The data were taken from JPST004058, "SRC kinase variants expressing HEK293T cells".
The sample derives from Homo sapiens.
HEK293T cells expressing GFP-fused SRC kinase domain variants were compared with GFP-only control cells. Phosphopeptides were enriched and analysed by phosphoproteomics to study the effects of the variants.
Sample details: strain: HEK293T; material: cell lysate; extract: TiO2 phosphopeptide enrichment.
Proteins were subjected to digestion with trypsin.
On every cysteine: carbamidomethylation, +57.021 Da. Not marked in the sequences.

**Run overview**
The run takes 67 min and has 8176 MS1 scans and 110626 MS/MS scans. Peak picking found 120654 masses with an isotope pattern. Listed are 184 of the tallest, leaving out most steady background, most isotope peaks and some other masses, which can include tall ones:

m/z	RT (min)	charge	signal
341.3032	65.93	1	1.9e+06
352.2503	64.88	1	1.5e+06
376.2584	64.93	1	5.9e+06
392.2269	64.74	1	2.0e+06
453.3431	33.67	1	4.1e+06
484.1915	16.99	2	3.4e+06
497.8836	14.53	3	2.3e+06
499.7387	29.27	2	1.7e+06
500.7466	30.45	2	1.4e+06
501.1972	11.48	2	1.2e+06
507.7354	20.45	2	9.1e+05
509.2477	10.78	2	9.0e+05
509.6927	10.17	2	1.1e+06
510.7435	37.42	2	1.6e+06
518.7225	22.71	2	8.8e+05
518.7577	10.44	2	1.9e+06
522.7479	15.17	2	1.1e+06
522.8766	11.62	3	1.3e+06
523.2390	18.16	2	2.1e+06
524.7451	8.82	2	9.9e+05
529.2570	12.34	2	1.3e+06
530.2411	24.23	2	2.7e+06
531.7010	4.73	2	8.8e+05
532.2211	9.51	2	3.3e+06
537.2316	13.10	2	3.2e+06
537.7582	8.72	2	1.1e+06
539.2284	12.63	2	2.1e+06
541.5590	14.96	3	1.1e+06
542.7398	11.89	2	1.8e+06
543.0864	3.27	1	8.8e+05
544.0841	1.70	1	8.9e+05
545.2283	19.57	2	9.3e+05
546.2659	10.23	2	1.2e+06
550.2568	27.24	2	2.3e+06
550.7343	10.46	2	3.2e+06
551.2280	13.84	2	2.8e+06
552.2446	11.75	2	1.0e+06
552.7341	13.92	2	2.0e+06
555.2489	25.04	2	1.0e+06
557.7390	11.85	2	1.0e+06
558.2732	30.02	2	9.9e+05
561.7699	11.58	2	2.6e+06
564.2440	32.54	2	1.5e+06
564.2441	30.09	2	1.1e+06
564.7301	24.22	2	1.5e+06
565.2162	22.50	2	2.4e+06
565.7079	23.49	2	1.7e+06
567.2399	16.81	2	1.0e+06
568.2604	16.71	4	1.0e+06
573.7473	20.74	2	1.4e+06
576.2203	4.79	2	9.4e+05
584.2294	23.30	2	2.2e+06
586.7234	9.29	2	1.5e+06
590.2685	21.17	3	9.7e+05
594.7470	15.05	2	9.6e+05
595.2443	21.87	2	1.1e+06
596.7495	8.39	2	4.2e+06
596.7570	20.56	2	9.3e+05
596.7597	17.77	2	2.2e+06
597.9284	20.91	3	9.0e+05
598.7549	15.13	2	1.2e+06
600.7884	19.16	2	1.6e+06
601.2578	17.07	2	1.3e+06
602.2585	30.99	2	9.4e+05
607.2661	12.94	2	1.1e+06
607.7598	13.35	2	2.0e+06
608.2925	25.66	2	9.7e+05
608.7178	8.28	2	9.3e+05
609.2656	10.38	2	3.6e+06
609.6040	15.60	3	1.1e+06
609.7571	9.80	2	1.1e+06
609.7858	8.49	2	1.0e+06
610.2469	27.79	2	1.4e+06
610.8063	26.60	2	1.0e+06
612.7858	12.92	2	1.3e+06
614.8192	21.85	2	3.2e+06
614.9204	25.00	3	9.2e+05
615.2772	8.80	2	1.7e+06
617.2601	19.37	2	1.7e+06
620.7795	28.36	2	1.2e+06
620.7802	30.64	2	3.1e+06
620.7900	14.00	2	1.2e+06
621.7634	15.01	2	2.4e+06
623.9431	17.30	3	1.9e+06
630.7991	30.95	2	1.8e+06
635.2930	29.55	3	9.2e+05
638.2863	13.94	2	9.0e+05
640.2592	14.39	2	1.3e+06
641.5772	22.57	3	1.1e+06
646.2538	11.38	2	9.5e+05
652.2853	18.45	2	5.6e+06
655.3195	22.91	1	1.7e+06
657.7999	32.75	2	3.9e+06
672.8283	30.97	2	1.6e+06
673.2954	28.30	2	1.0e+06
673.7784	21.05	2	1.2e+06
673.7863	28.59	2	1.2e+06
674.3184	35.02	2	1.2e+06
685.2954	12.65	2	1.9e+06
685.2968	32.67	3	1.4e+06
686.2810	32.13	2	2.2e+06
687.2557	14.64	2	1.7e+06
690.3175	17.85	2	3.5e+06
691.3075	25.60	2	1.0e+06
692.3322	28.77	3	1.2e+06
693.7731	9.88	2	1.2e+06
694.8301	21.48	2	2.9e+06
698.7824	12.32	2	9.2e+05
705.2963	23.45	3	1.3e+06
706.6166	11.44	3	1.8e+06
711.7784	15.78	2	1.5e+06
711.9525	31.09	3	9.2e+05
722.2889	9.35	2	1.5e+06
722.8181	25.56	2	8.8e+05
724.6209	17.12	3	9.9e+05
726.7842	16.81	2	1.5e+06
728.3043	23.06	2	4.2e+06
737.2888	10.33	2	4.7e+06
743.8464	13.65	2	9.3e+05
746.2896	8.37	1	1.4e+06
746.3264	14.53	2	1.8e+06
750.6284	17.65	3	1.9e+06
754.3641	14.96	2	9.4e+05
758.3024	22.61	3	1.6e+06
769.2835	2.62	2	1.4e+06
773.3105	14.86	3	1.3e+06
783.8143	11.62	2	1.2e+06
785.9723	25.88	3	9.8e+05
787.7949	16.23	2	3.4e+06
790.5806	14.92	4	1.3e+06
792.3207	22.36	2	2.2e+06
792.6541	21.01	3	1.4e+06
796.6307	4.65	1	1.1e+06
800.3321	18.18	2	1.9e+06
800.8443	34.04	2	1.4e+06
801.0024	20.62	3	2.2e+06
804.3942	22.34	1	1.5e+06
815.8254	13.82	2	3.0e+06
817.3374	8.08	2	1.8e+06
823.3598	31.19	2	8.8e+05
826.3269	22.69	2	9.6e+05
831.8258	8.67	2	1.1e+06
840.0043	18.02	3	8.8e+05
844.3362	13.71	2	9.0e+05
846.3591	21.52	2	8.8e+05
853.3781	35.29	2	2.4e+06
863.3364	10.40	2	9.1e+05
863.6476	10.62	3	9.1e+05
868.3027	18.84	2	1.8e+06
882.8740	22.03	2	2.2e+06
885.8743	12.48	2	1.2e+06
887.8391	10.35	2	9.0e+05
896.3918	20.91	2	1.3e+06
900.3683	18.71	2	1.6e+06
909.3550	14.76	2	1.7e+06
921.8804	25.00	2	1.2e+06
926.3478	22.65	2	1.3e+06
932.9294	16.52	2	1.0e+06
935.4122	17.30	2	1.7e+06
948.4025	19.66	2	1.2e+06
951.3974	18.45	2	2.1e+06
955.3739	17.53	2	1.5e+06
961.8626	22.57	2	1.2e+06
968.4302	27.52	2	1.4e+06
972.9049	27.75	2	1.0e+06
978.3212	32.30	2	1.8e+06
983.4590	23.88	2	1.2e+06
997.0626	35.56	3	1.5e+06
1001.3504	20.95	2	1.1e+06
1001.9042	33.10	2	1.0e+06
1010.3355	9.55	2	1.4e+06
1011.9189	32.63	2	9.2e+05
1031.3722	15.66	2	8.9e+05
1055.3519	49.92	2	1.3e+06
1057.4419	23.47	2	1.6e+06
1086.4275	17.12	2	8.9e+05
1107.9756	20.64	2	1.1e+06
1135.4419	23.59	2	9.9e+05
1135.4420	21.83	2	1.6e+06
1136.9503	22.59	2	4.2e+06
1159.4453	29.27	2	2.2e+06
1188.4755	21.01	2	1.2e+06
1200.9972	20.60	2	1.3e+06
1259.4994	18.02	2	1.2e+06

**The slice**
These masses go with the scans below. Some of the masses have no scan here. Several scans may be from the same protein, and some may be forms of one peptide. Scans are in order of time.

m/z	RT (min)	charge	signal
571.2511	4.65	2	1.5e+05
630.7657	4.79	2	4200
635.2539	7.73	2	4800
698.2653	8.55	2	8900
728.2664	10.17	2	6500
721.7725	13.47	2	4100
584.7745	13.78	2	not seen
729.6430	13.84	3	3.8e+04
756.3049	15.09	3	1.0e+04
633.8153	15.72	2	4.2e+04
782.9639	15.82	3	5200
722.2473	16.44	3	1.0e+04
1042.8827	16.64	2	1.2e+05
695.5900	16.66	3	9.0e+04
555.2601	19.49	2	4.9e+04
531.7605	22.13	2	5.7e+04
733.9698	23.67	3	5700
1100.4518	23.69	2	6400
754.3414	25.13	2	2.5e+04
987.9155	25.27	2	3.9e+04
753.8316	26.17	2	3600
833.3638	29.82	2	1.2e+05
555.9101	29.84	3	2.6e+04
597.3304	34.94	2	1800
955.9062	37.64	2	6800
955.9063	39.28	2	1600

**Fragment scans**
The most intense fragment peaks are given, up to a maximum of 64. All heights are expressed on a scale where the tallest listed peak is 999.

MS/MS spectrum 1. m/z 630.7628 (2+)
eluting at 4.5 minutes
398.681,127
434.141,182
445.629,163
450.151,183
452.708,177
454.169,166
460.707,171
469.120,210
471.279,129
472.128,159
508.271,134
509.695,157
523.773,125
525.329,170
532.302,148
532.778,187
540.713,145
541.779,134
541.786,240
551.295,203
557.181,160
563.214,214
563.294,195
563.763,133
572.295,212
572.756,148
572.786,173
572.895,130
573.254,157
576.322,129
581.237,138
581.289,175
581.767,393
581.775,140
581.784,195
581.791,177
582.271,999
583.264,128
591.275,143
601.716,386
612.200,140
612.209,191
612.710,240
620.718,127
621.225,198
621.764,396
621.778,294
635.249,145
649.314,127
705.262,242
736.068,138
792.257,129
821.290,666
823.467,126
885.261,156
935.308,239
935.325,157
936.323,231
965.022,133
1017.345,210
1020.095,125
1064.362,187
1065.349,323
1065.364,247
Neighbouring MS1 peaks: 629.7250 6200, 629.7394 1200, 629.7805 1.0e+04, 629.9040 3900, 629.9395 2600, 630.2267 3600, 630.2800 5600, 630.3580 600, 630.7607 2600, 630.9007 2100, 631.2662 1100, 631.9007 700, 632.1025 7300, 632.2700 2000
Likeliest peptide: RGS(+79.97)RSS(+79.97)PEPK
P(correct): 30%
Lower-ranked matches: RGS(+79.97)RS(+79.97)SPEPK, probability 15%; RGSRS(+79.97)S(+79.97)PEPK, probability 15%
Peak annotations (first sequence): 581.78 -> precursor-H3PO4++, 621.76 -> precursor-H2O++, 1017.35 -> b8

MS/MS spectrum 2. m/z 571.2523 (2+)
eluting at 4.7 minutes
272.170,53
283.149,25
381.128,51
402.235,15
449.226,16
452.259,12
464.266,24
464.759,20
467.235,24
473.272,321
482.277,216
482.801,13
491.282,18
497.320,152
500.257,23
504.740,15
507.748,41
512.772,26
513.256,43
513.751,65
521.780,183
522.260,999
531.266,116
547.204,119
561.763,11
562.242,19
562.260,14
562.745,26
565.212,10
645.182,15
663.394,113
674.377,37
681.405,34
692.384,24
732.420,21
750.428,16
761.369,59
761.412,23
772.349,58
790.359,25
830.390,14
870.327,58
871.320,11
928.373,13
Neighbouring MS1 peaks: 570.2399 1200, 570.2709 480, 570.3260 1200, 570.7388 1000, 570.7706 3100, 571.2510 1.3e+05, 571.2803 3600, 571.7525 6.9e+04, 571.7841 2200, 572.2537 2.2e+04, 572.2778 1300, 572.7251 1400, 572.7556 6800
Likeliest peptide: GRS(+79.97)PS(+79.97)PKPR
P(correct): 99%
Lower-ranked matches: -
Peak annotations: 272.17 -> y2, 283.15 -> b3-H3PO4, 381.13 -> b3, 497.32 -> y4, 522.26 -> precursor-H3PO4++, 547.20 -> b5-H3PO4, 562.24 -> precursor-H2O++, 562.75 -> precursor-H2O++ 13C, 645.18 -> b5, 663.39 -> y6-H3PO4, 761.37 -> y6, 772.35 -> b7-H3PO4, 830.39 -> y7-H3PO4, 870.33 -> b7, 928.37 -> y7

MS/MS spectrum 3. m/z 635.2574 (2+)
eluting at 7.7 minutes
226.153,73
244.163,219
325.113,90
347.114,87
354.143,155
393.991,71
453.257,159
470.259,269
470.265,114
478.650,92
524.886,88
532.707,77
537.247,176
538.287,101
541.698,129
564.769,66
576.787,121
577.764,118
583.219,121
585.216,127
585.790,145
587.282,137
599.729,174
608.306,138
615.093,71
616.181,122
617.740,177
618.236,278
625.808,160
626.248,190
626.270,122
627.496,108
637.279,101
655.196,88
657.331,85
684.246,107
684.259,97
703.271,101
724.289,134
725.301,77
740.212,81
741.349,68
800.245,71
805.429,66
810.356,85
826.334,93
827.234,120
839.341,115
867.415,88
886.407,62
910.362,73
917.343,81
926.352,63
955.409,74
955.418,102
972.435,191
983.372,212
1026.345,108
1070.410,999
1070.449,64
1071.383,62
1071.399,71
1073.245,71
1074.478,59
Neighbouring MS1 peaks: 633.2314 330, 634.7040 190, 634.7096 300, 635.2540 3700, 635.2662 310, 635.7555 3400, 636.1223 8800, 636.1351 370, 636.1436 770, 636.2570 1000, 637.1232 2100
Likeliest peptide: AQSGSDSS(+79.97)PEPK
P(correct): 70%
Lower-ranked matches: AQSGSDS(+79.97)SPEPK, probability 30%
Peak annotations (first sequence): 226.15 -> y2-H2O, 244.16 -> y2, 354.14 -> y6-NH3++, 470.26 -> y4, 599.73 -> y11++, 626.25 -> precursor-H2O++, 724.29 -> y6, 741.35 -> y7-H3PO4, 800.25 -> b8, 926.35 -> y8, 972.44 -> y10-H3PO4, 983.37 -> y9, 1026.35 -> b10, 1070.41 -> y10

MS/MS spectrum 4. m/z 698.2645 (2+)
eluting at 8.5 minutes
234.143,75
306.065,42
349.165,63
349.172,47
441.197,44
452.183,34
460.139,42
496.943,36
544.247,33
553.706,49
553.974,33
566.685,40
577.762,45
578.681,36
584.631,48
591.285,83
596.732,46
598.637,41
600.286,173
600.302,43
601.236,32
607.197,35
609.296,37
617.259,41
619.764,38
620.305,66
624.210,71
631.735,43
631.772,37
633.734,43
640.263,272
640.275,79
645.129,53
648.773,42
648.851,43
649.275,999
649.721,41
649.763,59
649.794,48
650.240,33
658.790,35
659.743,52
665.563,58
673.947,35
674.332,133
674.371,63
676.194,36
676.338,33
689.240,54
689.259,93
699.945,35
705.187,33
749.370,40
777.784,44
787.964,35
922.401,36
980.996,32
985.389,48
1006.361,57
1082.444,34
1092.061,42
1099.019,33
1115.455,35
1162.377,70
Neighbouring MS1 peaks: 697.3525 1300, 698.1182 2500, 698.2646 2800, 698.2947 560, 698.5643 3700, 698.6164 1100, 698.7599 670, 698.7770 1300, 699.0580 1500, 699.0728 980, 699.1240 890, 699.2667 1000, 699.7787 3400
Likeliest peptide: S(+79.97)RSGSS(+79.97)PEVDSK
P(correct): 50%
Lower-ranked matches: SRS(+79.97)GSS(+79.97)PEVDSK, probability 15%; S(+79.97)RSGS(+79.97)SPEVDSK, probability 10%; SRSGS(+79.97)S(+79.97)PEVDSK, probability 10%
Peak annotations (first sequence): 234.14 -> y2, 349.17 -> y3, 441.20 -> internal PEVD, 624.21 -> b6-H3PO4, 649.28 -> precursor-H3PO4++, 674.33 -> y6, 689.26 -> precursor-H2O++, 985.39 -> y9, 1162.38 -> b10

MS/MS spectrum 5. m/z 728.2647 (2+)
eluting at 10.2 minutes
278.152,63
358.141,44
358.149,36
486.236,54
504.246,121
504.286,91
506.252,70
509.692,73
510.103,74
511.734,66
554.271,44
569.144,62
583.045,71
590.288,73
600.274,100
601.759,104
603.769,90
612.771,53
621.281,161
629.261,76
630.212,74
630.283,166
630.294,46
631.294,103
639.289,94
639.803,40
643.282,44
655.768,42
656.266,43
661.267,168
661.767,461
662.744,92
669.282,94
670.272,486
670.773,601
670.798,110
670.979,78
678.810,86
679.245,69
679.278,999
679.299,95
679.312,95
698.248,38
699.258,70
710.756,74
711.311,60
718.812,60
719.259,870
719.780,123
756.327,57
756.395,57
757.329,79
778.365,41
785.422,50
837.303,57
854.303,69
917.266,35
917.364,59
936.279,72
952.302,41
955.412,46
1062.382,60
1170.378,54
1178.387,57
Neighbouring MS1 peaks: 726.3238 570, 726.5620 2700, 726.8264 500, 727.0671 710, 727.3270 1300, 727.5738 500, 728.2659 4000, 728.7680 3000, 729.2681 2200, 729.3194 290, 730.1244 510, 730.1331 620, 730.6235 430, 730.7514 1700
Likeliest peptide: ERSS(+79.97)SASS(+79.97)PEMK
P(correct): 25%
Lower-ranked matches: ERS(+79.97)SSASS(+79.97)PEMK, probability 15%; ERSSS(+79.97)ASS(+79.97)PEMK, probability 15%; ERSS(+79.97)SAS(+79.97)SPEMK, probability 10%
Peak annotations (first sequence): 278.15 -> y2, 358.14 -> internal PEM, 486.24 -> y4-H2O, 504.25 -> y4, 600.27 -> b6-H3PO4, 679.28 -> precursor-H3PO4++, 698.25 -> b6, 719.26 -> precursor-H2O++, 854.30 -> b8-H3PO4, 1170.38 -> y10, 1178.39 -> b10

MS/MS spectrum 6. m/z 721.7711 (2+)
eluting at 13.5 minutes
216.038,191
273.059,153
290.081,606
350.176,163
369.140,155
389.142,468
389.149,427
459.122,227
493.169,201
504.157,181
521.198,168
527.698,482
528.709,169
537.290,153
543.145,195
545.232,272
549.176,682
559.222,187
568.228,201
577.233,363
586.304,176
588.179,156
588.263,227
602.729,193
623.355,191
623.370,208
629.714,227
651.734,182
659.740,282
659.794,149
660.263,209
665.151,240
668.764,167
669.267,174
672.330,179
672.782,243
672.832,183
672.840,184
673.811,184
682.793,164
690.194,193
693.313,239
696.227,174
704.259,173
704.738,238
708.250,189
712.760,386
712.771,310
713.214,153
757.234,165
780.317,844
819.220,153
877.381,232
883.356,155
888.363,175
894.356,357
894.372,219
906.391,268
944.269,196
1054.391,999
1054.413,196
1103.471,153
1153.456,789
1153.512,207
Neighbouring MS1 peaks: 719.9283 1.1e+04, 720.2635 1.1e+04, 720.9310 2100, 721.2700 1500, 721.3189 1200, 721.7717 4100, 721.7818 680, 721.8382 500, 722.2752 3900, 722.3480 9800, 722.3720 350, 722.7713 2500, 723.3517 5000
Likeliest peptide: CEVCNY(+79.97)STTTK
P(correct): 99%
Lower-ranked matches: -
Peak annotations: 290.08 -> b2, 389.15 -> b3, 527.70 -> y8++, 537.29 -> y5, 549.18 -> b4, 568.23 -> y9-H2O++, 577.23 -> y9++, 672.78 -> precursor-H3PO4++, 712.76 -> precursor-H2O++, 780.32 -> y6, 894.36 -> y7, 1054.39 -> y8, 1153.46 -> y9

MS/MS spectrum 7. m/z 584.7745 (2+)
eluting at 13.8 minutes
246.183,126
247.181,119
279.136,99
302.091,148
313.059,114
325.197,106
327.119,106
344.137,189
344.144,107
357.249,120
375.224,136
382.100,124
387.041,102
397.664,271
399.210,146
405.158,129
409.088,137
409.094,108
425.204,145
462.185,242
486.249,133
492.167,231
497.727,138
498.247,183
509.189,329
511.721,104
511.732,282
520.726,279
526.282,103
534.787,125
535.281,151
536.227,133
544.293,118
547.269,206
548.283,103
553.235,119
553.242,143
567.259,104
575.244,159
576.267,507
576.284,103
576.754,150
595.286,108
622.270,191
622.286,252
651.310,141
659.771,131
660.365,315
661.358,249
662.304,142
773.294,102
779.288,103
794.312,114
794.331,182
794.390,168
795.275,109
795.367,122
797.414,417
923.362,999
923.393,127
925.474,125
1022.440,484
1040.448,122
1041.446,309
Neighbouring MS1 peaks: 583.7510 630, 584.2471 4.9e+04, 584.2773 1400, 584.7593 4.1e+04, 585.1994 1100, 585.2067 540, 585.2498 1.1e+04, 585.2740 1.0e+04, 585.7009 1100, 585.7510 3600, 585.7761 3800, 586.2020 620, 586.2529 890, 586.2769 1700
Likeliest peptide: KY(+79.97)HIGDEVK
P(correct): 99%
Lower-ranked matches: -
Peak annotations: 246.18 -> y2, 344.14 -> a2, 344.14 -> internal DEV, 375.22 -> y3, 397.66 -> b6++, 399.21 -> y7++, 462.19 -> b7++, 492.17 -> b3-NH3, 509.19 -> b3, 511.72 -> b8++, 520.73 -> y8++, 547.27 -> y5, 576.27 -> precursor-NH3++, 622.27 -> b4, 660.37 -> y6, 794.33 -> b6, 797.41 -> y7, 923.36 -> b7, 1022.44 -> b8, 1040.45 -> y8

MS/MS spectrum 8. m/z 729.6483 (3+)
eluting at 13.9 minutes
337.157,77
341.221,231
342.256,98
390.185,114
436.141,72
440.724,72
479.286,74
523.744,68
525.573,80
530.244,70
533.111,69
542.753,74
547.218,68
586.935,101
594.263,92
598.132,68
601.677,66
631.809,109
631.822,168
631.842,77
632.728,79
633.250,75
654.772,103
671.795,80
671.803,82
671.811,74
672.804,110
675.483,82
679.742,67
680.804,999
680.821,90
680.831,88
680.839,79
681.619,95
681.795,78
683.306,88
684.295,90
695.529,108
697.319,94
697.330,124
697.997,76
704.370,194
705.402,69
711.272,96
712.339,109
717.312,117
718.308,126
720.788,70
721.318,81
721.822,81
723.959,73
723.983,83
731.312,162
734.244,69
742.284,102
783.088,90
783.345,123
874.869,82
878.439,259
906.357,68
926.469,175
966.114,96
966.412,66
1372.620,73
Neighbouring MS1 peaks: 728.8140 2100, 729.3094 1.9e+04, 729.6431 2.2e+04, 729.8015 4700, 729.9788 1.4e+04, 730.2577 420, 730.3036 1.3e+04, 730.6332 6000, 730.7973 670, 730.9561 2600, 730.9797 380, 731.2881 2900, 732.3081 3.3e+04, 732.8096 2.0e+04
Likeliest peptide: GRGPS(+79.97)PEGSSSTESSPEHPPK
P(correct): 25%
Lower-ranked matches: GRGPSPEGSSS(+79.97)TESSPEHPPK, probability 10%; GRGPSPEGSS(+79.97)STESSPEHPPK, probability 10%; GRGPSPEGS(+79.97)SSTESSPEHPPK, probability 10%
Peak annotations (first sequence): 341.22 -> y3, 704.37 -> y6, 723.98 -> precursor-NH3+++, 742.28 -> b15++, 874.87 -> b18-H3PO4++, 878.44 -> y8

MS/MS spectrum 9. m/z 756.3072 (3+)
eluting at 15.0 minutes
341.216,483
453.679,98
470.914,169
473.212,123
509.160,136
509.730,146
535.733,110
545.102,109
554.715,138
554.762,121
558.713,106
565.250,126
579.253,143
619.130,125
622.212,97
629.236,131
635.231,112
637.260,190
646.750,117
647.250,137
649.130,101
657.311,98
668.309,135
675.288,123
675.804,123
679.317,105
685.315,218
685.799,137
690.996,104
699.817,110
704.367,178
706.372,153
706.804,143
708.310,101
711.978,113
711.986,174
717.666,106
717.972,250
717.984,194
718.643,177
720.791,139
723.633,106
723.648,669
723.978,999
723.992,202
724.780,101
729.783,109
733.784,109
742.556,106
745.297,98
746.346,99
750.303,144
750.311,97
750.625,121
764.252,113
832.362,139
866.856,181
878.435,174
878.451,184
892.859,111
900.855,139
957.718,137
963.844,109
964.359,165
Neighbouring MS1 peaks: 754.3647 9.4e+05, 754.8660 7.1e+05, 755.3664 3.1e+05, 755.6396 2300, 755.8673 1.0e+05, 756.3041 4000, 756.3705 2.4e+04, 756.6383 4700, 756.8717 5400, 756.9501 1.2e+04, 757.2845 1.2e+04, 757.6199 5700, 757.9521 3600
Likeliest peptide: GRGPS(+79.97)PEGSSS(+79.97)TESSPEHPPK
P(correct): 25%
Lower-ranked matches: GRGPS(+79.97)PEGS(+79.97)SSTESSPEHPPK, probability 25%; GRGPS(+79.97)PEGSS(+79.97)STESSPEHPPK, probability 20%
Peak annotations (first sequence): 341.22 -> y3, 554.76 -> y10++, 622.21 -> b12-NH3++, 704.37 -> y6, 723.65 -> precursor-H3PO4+++, 723.98 -> precursor-H3PO4+++ 13C, 745.30 -> y14-NH3++, 750.30 -> precursor-H2O+++, 750.63 -> precursor-NH3+++, 866.86 -> y16++, 878.44 -> y8, 963.84 -> b18++

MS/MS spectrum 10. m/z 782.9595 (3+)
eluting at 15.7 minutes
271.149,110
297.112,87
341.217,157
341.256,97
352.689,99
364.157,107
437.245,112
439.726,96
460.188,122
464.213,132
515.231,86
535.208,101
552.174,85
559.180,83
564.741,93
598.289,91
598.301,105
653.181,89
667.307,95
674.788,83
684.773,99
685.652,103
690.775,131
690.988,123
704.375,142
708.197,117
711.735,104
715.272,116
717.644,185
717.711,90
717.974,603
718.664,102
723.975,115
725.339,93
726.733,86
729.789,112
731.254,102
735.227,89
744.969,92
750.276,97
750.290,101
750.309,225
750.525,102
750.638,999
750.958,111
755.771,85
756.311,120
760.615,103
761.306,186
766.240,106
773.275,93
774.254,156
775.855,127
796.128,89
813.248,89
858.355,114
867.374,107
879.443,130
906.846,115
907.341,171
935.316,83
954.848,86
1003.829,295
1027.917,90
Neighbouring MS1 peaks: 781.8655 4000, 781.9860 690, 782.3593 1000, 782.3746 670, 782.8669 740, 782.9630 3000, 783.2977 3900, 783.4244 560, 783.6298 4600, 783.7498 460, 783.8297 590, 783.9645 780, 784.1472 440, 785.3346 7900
Likeliest peptide: unassigned

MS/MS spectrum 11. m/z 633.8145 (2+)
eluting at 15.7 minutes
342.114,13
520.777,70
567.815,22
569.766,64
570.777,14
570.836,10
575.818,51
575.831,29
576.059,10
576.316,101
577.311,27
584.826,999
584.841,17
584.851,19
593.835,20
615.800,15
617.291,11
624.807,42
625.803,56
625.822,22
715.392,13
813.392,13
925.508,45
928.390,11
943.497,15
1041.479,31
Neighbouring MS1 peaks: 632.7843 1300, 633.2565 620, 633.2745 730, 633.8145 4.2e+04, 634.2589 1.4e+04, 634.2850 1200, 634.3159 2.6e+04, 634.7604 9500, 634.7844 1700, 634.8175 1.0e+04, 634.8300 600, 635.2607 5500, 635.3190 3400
Likeliest peptide: KPIDSLRDS(+79.97)R
P(correct): 98%
Lower-ranked matches: -
Peak annotations: 342.11 -> y2, 520.78 -> y9-H3PO4++, 569.77 -> y9++, 584.83 -> precursor-H3PO4++, 624.81 -> precursor-H2O++, 715.39 -> y6-H3PO4, 925.51 -> b8, 928.39 -> y7, 943.50 -> y8-H3PO4, 1041.48 -> y8

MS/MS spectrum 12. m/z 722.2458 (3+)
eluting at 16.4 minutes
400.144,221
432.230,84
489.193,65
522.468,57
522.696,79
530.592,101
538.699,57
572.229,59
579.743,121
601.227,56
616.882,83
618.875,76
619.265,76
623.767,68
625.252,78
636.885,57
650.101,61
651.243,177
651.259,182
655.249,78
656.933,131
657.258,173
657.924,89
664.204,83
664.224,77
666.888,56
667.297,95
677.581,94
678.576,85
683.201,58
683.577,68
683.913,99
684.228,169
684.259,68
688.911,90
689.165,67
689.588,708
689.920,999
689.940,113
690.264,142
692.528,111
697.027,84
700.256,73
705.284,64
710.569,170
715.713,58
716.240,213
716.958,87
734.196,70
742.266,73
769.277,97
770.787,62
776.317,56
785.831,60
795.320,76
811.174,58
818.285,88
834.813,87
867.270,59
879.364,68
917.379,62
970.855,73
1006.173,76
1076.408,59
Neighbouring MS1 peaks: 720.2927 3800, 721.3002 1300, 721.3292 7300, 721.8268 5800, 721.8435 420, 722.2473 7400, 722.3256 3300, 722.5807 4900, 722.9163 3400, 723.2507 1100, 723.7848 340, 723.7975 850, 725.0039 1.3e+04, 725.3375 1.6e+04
Likeliest peptide: DGSGT(+79.97)PSRHS(+79.97)LSGS(+79.97)S(+79.97)PGMK
P(correct): 15%
Lower-ranked matches: DGSGT(+79.97)PSRHS(+79.97)LS(+79.97)GSS(+79.97)PGMK, probability 10%; DGS(+79.97)GTPSRHS(+79.97)LSGS(+79.97)S(+79.97)PGMK, probability 5%; DGS(+79.97)GTPSRHS(+79.97)LS(+79.97)GSS(+79.97)PGMK, probability 5%
Peak annotations (first sequence): 400.14 -> b5-H3PO4, 432.23 -> y4, 522.70 -> b10-H3PO4++, 651.26 -> b13-H3PO4++, 664.20 -> y11++, 689.59 -> precursor-H3PO4+++, 689.92 -> precursor-H3PO4+++ 13C, 700.26 -> b13++, 716.24 -> precursor-H2O+++, 742.27 -> y12++, 867.27 -> b15++

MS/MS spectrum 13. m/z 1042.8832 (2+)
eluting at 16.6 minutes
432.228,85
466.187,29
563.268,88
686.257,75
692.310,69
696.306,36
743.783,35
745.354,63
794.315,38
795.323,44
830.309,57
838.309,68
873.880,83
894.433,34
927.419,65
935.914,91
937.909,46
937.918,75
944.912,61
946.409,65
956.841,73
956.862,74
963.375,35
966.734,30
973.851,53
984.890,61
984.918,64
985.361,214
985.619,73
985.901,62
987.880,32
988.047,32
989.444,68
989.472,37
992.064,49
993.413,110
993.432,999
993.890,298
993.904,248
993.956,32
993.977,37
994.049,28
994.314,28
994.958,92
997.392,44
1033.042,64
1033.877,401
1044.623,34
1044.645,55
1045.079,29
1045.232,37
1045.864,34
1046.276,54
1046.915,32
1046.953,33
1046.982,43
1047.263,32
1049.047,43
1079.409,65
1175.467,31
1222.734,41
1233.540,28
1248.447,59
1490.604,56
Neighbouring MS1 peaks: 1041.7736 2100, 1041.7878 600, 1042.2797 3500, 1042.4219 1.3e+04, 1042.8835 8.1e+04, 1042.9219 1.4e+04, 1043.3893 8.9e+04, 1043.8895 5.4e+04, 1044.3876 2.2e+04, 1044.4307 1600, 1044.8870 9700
Likeliest peptide: DGS(+79.97)GTPSRHS(+79.97)LSGSS(+79.97)PGMK
P(correct): 25%
Lower-ranked matches: DGSGT(+79.97)PSRHS(+79.97)LSGSS(+79.97)PGMK, probability 20%; DGS(+79.97)GTPSRHS(+79.97)LSGS(+79.97)SPGMK, probability 5%; DGSGT(+79.97)PSRHS(+79.97)LSGS(+79.97)SPGMK, probability 5%
Peak annotations (first sequence): 432.23 -> y4, 686.26 -> y6, 743.78 -> b14++, 794.32 -> y14++, 830.31 -> y8, 838.31 -> b8, 956.86 -> y17++, 985.36 -> y18++, 993.89 -> precursor-H3PO4++, 1033.88 -> precursor-H2O++, 1490.60 -> y13

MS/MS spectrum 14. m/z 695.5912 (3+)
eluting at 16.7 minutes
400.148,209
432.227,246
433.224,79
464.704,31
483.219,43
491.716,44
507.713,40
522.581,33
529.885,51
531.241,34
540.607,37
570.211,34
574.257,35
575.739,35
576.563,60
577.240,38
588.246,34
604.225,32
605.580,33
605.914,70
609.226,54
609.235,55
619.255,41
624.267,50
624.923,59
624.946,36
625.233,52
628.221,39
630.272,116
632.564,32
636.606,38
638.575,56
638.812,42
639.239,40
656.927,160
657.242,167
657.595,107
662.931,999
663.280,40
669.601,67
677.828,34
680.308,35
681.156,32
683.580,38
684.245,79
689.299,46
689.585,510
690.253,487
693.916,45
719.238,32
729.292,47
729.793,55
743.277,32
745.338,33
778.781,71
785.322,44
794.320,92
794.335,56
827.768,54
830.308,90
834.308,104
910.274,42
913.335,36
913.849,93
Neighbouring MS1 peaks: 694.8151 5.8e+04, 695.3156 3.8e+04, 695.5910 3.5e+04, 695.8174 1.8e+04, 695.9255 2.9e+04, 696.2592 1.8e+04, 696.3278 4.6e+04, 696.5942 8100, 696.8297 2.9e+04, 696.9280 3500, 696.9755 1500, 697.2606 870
Likeliest peptide: DGSGT(+79.97)PSRHSLS(+79.97)GSS(+79.97)PGMK
P(correct): 15%
Lower-ranked matches: DGSGT(+79.97)PSRHS(+79.97)LSGSS(+79.97)PGMK, probability 10%; DGSGTPSRHS(+79.97)LS(+79.97)GSS(+79.97)PGMK, probability 5%
Peak annotations (first sequence): 400.15 -> b5-H3PO4, 432.23 -> y4, 588.25 -> b11++, 609.23 -> y16+++, 657.24 -> y18+++, 662.93 -> precursor-H3PO4+++, 689.59 -> precursor-H2O+++, 743.28 -> y7, 745.34 -> y14-H3PO4++, 785.32 -> y14-H2O++, 794.32 -> y14++, 910.27 -> y8, 913.34 -> y16++

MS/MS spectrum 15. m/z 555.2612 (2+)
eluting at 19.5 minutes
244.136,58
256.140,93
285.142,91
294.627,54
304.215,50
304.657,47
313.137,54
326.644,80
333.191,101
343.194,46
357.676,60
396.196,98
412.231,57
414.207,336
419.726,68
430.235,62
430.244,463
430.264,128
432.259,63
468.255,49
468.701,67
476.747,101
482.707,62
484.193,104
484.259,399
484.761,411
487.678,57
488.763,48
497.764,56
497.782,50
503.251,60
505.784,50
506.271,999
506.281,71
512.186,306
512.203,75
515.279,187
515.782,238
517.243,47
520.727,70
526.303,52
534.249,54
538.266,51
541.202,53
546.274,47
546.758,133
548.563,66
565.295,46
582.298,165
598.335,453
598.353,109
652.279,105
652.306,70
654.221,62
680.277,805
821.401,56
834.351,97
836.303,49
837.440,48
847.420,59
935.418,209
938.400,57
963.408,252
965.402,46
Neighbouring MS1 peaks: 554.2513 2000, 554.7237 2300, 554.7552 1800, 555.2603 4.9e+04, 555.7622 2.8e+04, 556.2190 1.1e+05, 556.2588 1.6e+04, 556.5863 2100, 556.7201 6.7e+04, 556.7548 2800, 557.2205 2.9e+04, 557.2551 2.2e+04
Likeliest peptide: SRTS(+79.97)PAPWK
P(correct): 85%
Lower-ranked matches: SRT(+79.97)SPAPWK, probability 10%
Peak annotations (first sequence): 333.19 -> y2, 412.23 -> y3-H2O, 414.21 -> b4-H3PO4, 430.24 -> y3, 484.19 -> a4, 484.26 -> y4-NH3, 506.27 -> precursor-H3PO4++, 512.19 -> b4, 582.30 -> b6-H3PO4, 598.34 -> y5, 652.28 -> a6, 680.28 -> b6, 935.42 -> a8, 963.41 -> b8

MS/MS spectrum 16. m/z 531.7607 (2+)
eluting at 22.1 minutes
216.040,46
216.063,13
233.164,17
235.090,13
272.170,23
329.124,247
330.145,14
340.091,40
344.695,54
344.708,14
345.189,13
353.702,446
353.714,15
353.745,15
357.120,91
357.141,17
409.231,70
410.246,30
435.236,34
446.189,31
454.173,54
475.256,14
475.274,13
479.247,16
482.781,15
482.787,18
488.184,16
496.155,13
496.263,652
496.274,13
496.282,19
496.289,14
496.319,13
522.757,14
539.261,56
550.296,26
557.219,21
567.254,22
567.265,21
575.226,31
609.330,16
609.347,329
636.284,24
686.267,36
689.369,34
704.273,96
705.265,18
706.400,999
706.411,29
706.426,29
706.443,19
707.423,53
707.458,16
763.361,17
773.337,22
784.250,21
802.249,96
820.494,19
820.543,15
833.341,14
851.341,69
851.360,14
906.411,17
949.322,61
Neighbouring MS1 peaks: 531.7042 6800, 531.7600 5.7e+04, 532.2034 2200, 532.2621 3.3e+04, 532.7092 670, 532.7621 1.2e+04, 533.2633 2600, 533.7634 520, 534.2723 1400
Likeliest peptide: Y(+79.97)LPISHPR
P(correct): 99%
Lower-ranked matches: -
Peak annotations: 216.04 -> a1, 272.17 -> y2, 329.12 -> a2, 344.70 -> y6-H2O++, 345.19 -> y6-NH3++, 353.70 -> y6++, 357.12 -> b2, 409.23 -> y3, 410.25 -> y7++, 435.24 -> internal PISH, 454.17 -> b3, 496.26 -> y4, 522.76 -> precursor-H2O++, 539.26 -> a4, 567.25 -> b4, 609.35 -> y5, 636.28 -> b5-H2O, 689.37 -> y6-NH3, 706.40 -> y6, 773.34 -> b6-H2O

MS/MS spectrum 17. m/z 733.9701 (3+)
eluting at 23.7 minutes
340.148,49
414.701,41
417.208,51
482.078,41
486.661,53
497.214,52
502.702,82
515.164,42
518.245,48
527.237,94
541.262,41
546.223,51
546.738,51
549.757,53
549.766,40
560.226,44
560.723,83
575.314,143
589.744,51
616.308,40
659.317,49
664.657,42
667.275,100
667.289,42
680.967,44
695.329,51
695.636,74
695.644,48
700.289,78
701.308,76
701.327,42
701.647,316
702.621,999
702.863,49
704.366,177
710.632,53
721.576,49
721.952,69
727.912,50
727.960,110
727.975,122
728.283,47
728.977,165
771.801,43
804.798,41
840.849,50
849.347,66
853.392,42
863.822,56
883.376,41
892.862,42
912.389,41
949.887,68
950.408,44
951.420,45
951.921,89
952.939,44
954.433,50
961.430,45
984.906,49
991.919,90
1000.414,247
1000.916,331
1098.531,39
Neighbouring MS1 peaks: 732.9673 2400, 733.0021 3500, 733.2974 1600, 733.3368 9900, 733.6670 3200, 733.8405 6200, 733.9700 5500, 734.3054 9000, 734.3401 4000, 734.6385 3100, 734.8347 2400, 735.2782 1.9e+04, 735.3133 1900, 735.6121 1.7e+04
Likeliest peptide: AETNSRVS(+79.97)GVDGY(+79.97)ETEGIR
P(correct): 90%
Lower-ranked matches: -
Peak annotations: 502.70 -> y8++, 549.77 -> b11-H3PO4++, 560.23 -> y9++, 575.31 -> y5, 589.74 -> b11-H2O++, 659.32 -> b6, 667.28 -> y17+++, 701.31 -> precursor-H3PO4+++, 704.37 -> y6, 727.96 -> precursor-H2O+++, 728.28 -> precursor-NH3+++, 804.80 -> b14-NH3++, 840.85 -> y14-NH3++, 849.35 -> y14++, 863.82 -> b15++, 892.86 -> y15++, 949.89 -> y16++, 951.42 -> y17-H3PO4++, 951.92 -> y17-H3PO4++ 13C, 1000.41 -> y17++, 1000.92 -> y17++ 13C, 1098.53 -> b11-H3PO4

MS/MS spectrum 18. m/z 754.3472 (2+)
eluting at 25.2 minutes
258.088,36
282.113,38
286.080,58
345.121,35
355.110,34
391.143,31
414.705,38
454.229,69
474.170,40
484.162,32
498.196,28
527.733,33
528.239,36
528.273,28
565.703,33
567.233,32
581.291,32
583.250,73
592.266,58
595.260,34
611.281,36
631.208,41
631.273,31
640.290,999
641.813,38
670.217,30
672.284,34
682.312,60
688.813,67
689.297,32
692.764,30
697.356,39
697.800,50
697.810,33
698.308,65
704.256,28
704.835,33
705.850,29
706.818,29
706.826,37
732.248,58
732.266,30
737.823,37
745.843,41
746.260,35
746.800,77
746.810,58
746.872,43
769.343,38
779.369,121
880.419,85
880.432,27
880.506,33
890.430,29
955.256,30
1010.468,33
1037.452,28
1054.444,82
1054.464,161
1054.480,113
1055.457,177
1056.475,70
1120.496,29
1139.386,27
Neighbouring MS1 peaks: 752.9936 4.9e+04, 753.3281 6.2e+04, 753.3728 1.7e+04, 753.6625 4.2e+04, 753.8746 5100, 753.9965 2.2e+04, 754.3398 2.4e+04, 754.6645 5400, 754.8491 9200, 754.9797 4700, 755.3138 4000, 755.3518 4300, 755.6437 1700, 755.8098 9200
Likeliest peptide: IDPQPTSLEHY(+79.97)K
P(correct): 85%
Lower-ranked matches: -
Peak annotations: 454.23 -> b4, 527.73 -> y8++, 528.24 -> y8++ 13C, 583.25 -> y9-NH3++, 631.27 -> y10-H2O++, 640.29 -> y10++, 672.28 -> b11-H2O++, 689.30 -> y11-NH3++, 697.80 -> y11++, 698.31 -> y11++ 13C, 745.84 -> precursor-NH3++, 1054.46 -> y8

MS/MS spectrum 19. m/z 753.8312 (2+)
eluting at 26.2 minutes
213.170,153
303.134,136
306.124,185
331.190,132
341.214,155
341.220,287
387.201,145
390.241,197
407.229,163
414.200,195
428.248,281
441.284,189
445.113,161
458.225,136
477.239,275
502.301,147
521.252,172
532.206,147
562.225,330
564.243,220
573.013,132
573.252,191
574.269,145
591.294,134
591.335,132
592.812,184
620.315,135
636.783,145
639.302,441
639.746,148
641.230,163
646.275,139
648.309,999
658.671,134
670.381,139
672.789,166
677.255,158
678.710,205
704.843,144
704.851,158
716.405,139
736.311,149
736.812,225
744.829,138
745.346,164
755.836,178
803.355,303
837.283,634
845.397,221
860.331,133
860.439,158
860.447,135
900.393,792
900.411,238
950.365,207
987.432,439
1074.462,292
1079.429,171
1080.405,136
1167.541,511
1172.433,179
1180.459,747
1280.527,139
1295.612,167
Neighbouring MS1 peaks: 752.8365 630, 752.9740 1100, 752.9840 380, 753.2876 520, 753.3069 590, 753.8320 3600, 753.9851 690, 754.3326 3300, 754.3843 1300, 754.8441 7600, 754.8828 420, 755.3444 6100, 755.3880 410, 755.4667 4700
Likeliest peptide: VQVTEICDAY(+79.97)TK
P(correct): 99%
Lower-ranked matches: -
Peak annotations: 428.25 -> b4, 458.23 -> internal QVTE, 562.23 -> y4, 670.38 -> b6, 677.26 -> y5, 704.84 -> precursor-H3PO4++, 744.83 -> precursor-H2O++, 837.28 -> y6, 950.37 -> y7, 1079.43 -> y8, 1180.46 -> y9

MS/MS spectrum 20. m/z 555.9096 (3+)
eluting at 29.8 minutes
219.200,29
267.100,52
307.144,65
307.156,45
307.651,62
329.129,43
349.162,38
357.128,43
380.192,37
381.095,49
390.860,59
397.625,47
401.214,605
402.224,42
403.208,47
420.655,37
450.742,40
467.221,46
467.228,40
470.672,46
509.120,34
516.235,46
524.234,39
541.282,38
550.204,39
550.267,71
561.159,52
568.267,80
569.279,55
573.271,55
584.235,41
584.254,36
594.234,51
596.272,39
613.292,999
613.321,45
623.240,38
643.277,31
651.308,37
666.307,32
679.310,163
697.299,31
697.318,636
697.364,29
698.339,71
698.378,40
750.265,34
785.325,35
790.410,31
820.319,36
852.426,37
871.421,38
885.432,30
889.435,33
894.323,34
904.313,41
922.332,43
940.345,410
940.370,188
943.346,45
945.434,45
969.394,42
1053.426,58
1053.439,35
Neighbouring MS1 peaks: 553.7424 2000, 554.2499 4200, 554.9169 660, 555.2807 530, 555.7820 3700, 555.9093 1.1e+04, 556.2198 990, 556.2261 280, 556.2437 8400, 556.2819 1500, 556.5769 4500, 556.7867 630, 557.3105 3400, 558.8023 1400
Likeliest peptide: HELSTEY(+79.97)IPDPER
P(correct): 99%
Lower-ranked matches: -
Peak annotations: 307.16 -> y5++, 349.16 -> b6++, 380.19 -> b3, 401.21 -> y3, 467.23 -> b4, 470.67 -> b7++, 516.24 -> y4, 550.27 -> b5-H2O, 561.16 -> internal STEY(+79.97), 568.27 -> b5, 596.27 -> y5-NH3, 613.29 -> y5, 679.31 -> b6-H2O, 697.32 -> b6, 922.33 -> b7-H2O, 940.35 -> b7, 969.39 -> y7, 1053.43 -> b8

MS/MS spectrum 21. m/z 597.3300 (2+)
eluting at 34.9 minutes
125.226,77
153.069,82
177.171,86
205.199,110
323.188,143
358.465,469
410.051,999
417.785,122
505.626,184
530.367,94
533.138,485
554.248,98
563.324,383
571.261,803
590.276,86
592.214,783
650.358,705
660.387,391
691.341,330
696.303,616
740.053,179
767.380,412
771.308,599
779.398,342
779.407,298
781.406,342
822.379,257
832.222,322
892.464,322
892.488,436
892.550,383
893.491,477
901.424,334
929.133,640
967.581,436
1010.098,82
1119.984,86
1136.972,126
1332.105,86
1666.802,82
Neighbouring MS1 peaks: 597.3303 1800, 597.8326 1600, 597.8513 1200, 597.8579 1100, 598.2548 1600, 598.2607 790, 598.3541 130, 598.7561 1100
Likeliest peptide: TSIIEAQYLR
P(correct): 80%
Lower-ranked matches: -
Peak annotations: 650.36 -> y5, 779.41 -> y6, 892.49 -> y7, 893.49 -> y7 13C

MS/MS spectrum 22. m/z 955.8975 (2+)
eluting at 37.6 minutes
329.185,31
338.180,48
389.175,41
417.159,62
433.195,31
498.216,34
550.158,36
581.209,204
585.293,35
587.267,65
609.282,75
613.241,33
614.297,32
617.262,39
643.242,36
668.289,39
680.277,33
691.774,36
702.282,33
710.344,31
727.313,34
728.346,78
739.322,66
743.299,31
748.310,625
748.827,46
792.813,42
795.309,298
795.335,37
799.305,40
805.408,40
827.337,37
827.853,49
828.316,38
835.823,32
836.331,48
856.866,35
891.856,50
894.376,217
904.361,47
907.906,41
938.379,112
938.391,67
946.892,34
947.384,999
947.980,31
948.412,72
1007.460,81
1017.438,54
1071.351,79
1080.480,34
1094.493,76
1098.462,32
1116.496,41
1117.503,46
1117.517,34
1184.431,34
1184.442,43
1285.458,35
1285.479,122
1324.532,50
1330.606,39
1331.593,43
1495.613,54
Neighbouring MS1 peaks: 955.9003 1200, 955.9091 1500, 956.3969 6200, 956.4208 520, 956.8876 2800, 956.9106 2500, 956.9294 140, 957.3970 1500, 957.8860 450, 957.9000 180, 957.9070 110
Likeliest peptide: AGLSEEDDSLVDVY(+79.97)YR
P(correct): 65%
Lower-ranked matches: AGLSEEDDSLVDVYY(+79.97)R, probability 25%
Peak annotations (first sequence): 329.19 -> b4, 338.18 -> y2, 581.21 -> y3, 587.27 -> b6, 680.28 -> y4, 702.28 -> b7, 795.31 -> y5, 799.31 -> b8-H2O, 894.38 -> y6, 904.36 -> b9, 946.89 -> precursor-H2O++, 947.38 -> precursor-NH3++, 1007.46 -> y7, 1017.44 -> b10, 1094.49 -> y8, 1116.50 -> b11, 1117.50 -> b11 13C, 1324.53 -> y10, 1330.61 -> b13

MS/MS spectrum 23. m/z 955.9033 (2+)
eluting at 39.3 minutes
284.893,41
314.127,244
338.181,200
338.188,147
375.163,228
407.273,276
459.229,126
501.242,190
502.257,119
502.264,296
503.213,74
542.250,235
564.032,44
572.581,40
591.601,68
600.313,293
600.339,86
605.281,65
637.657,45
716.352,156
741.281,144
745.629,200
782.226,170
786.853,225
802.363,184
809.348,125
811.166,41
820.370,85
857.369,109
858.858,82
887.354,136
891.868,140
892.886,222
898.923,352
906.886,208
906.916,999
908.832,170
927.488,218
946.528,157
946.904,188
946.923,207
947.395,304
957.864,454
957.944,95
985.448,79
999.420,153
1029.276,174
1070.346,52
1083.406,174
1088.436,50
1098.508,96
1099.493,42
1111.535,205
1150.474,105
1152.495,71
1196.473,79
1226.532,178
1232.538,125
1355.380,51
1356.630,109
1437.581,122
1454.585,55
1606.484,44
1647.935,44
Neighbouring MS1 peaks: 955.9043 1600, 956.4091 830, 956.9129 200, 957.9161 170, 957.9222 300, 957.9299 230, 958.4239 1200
Likeliest peptide: AGLSEEDDS(+79.97)LVDVYYR
P(correct): 95%
Lower-ranked matches: -
Peak annotations: 338.18 -> y2, 501.24 -> y3, 600.31 -> y4, 891.87 -> y14++, 906.92 -> precursor-H3PO4++, 927.49 -> y7, 946.90 -> precursor-H2O++, 947.40 -> precursor-NH3++, 999.42 -> b10-H3PO4, 1098.51 -> b11-H3PO4, 1111.54 -> y9-H3PO4, 1196.47 -> b11

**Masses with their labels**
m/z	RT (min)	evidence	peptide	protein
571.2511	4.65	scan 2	GRS(+79.97)PS(+79.97)PKPR	SRRM2
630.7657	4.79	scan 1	RGS(+79.97)RSS(+79.97)PEPK (only a guess)	SRRM2, if the peptide is right
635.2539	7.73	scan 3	AQSGSDSS(+79.97)PEPK (site uncertain)	SRRM2
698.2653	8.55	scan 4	S(+79.97)RSGSS(+79.97)PEVDSK (site uncertain)	SRRM2
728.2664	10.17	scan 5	ERSS(+79.97)SASS(+79.97)PEMK (only a guess)	SRRM2, if the peptide is right
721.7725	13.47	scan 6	CEVCNY(+79.97)STTTK	ZFHX4 (or a close relative)
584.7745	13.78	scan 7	KY(+79.97)HIGDEVK	PDCD11
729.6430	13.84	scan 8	GRGPS(+79.97)PEGSSSTESSPEHPPK (only a guess)	SRRM2, if the peptide is right
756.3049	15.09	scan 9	GRGPS(+79.97)PEGSSS(+79.97)TESSPEHPPK (only a guess)	SRRM2, if the peptide is right
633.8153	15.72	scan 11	KPIDSLRDS(+79.97)R	SRRM2
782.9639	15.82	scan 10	unlabelled	-
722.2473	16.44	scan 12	DGSGT(+79.97)PSRHS(+79.97)LSGS(+79.97)S(+79.97)PGMK (only a guess)	SRRM2, if the peptide is right
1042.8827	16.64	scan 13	DGS(+79.97)GTPSRHS(+79.97)LSGSS(+79.97)PGMK (only a guess)	SRRM2, if the peptide is right
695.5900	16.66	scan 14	DGSGT(+79.97)PSRHSLS(+79.97)GSS(+79.97)PGMK (only a guess)	SRRM2, if the peptide is right
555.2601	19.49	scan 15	SRTS(+79.97)PAPWK (site uncertain)	SRRM2
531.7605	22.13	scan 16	Y(+79.97)LPISHPR	PDCD11
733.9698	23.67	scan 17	AETNSRVS(+79.97)GVDGY(+79.97)ETEGIR	MCM6
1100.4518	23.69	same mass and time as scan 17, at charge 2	AETNSRVS(+79.97)GVDGY(+79.97)ETEGIR	MCM6
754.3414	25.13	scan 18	IDPQPTSLEHY(+79.97)K	ZFHX4
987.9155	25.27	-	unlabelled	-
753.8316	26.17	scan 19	VQVTEICDAY(+79.97)TK	PDCD11
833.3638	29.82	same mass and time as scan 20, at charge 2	HELSTEY(+79.97)IPDPER	PDCD11
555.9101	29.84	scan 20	HELSTEY(+79.97)IPDPER	PDCD11
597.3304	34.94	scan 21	TSIIEAQYLR (uncertain)	PDCD11, if the peptide is right
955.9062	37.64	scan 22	AGLSEEDDSLVDVY(+79.97)YR (site uncertain)	PDCD11
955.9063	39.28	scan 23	AGLSEEDDS(+79.97)LVDVYYR	PDCD11

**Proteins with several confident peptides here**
- Scans 2, 3, 4, 11 and 15: 5 peptides of Serine/arginine repetitive matrix protein 2 (SRRM2, Q9UQ35). These scans cover residues 1577-1588, 1614-1625, 1760-1768, 1854-1862 and 2680-2689 of its 2752 residues. Scans 1, 5, 8, 9, 12, 13 and 14 may belong here too.
- Scans 6 and 18: 2 peptides of Zinc finger homeobox protein 4 (ZFHX4, Q86UP3). These scans cover residues 701-711 and 2163-2174 of its 3567 residues. 1 of the peptides could also come from a close relative.
- Scans 7, 16, 19, 20, 22 and 23: 5 peptides of Protein RRP5 homolog (PDCD11, Q14690). These scans cover residues 110-121, 496-504, 572-584, 1103-1110 and 1490-1505 of its 1871 residues. Scan 21 may belong here too.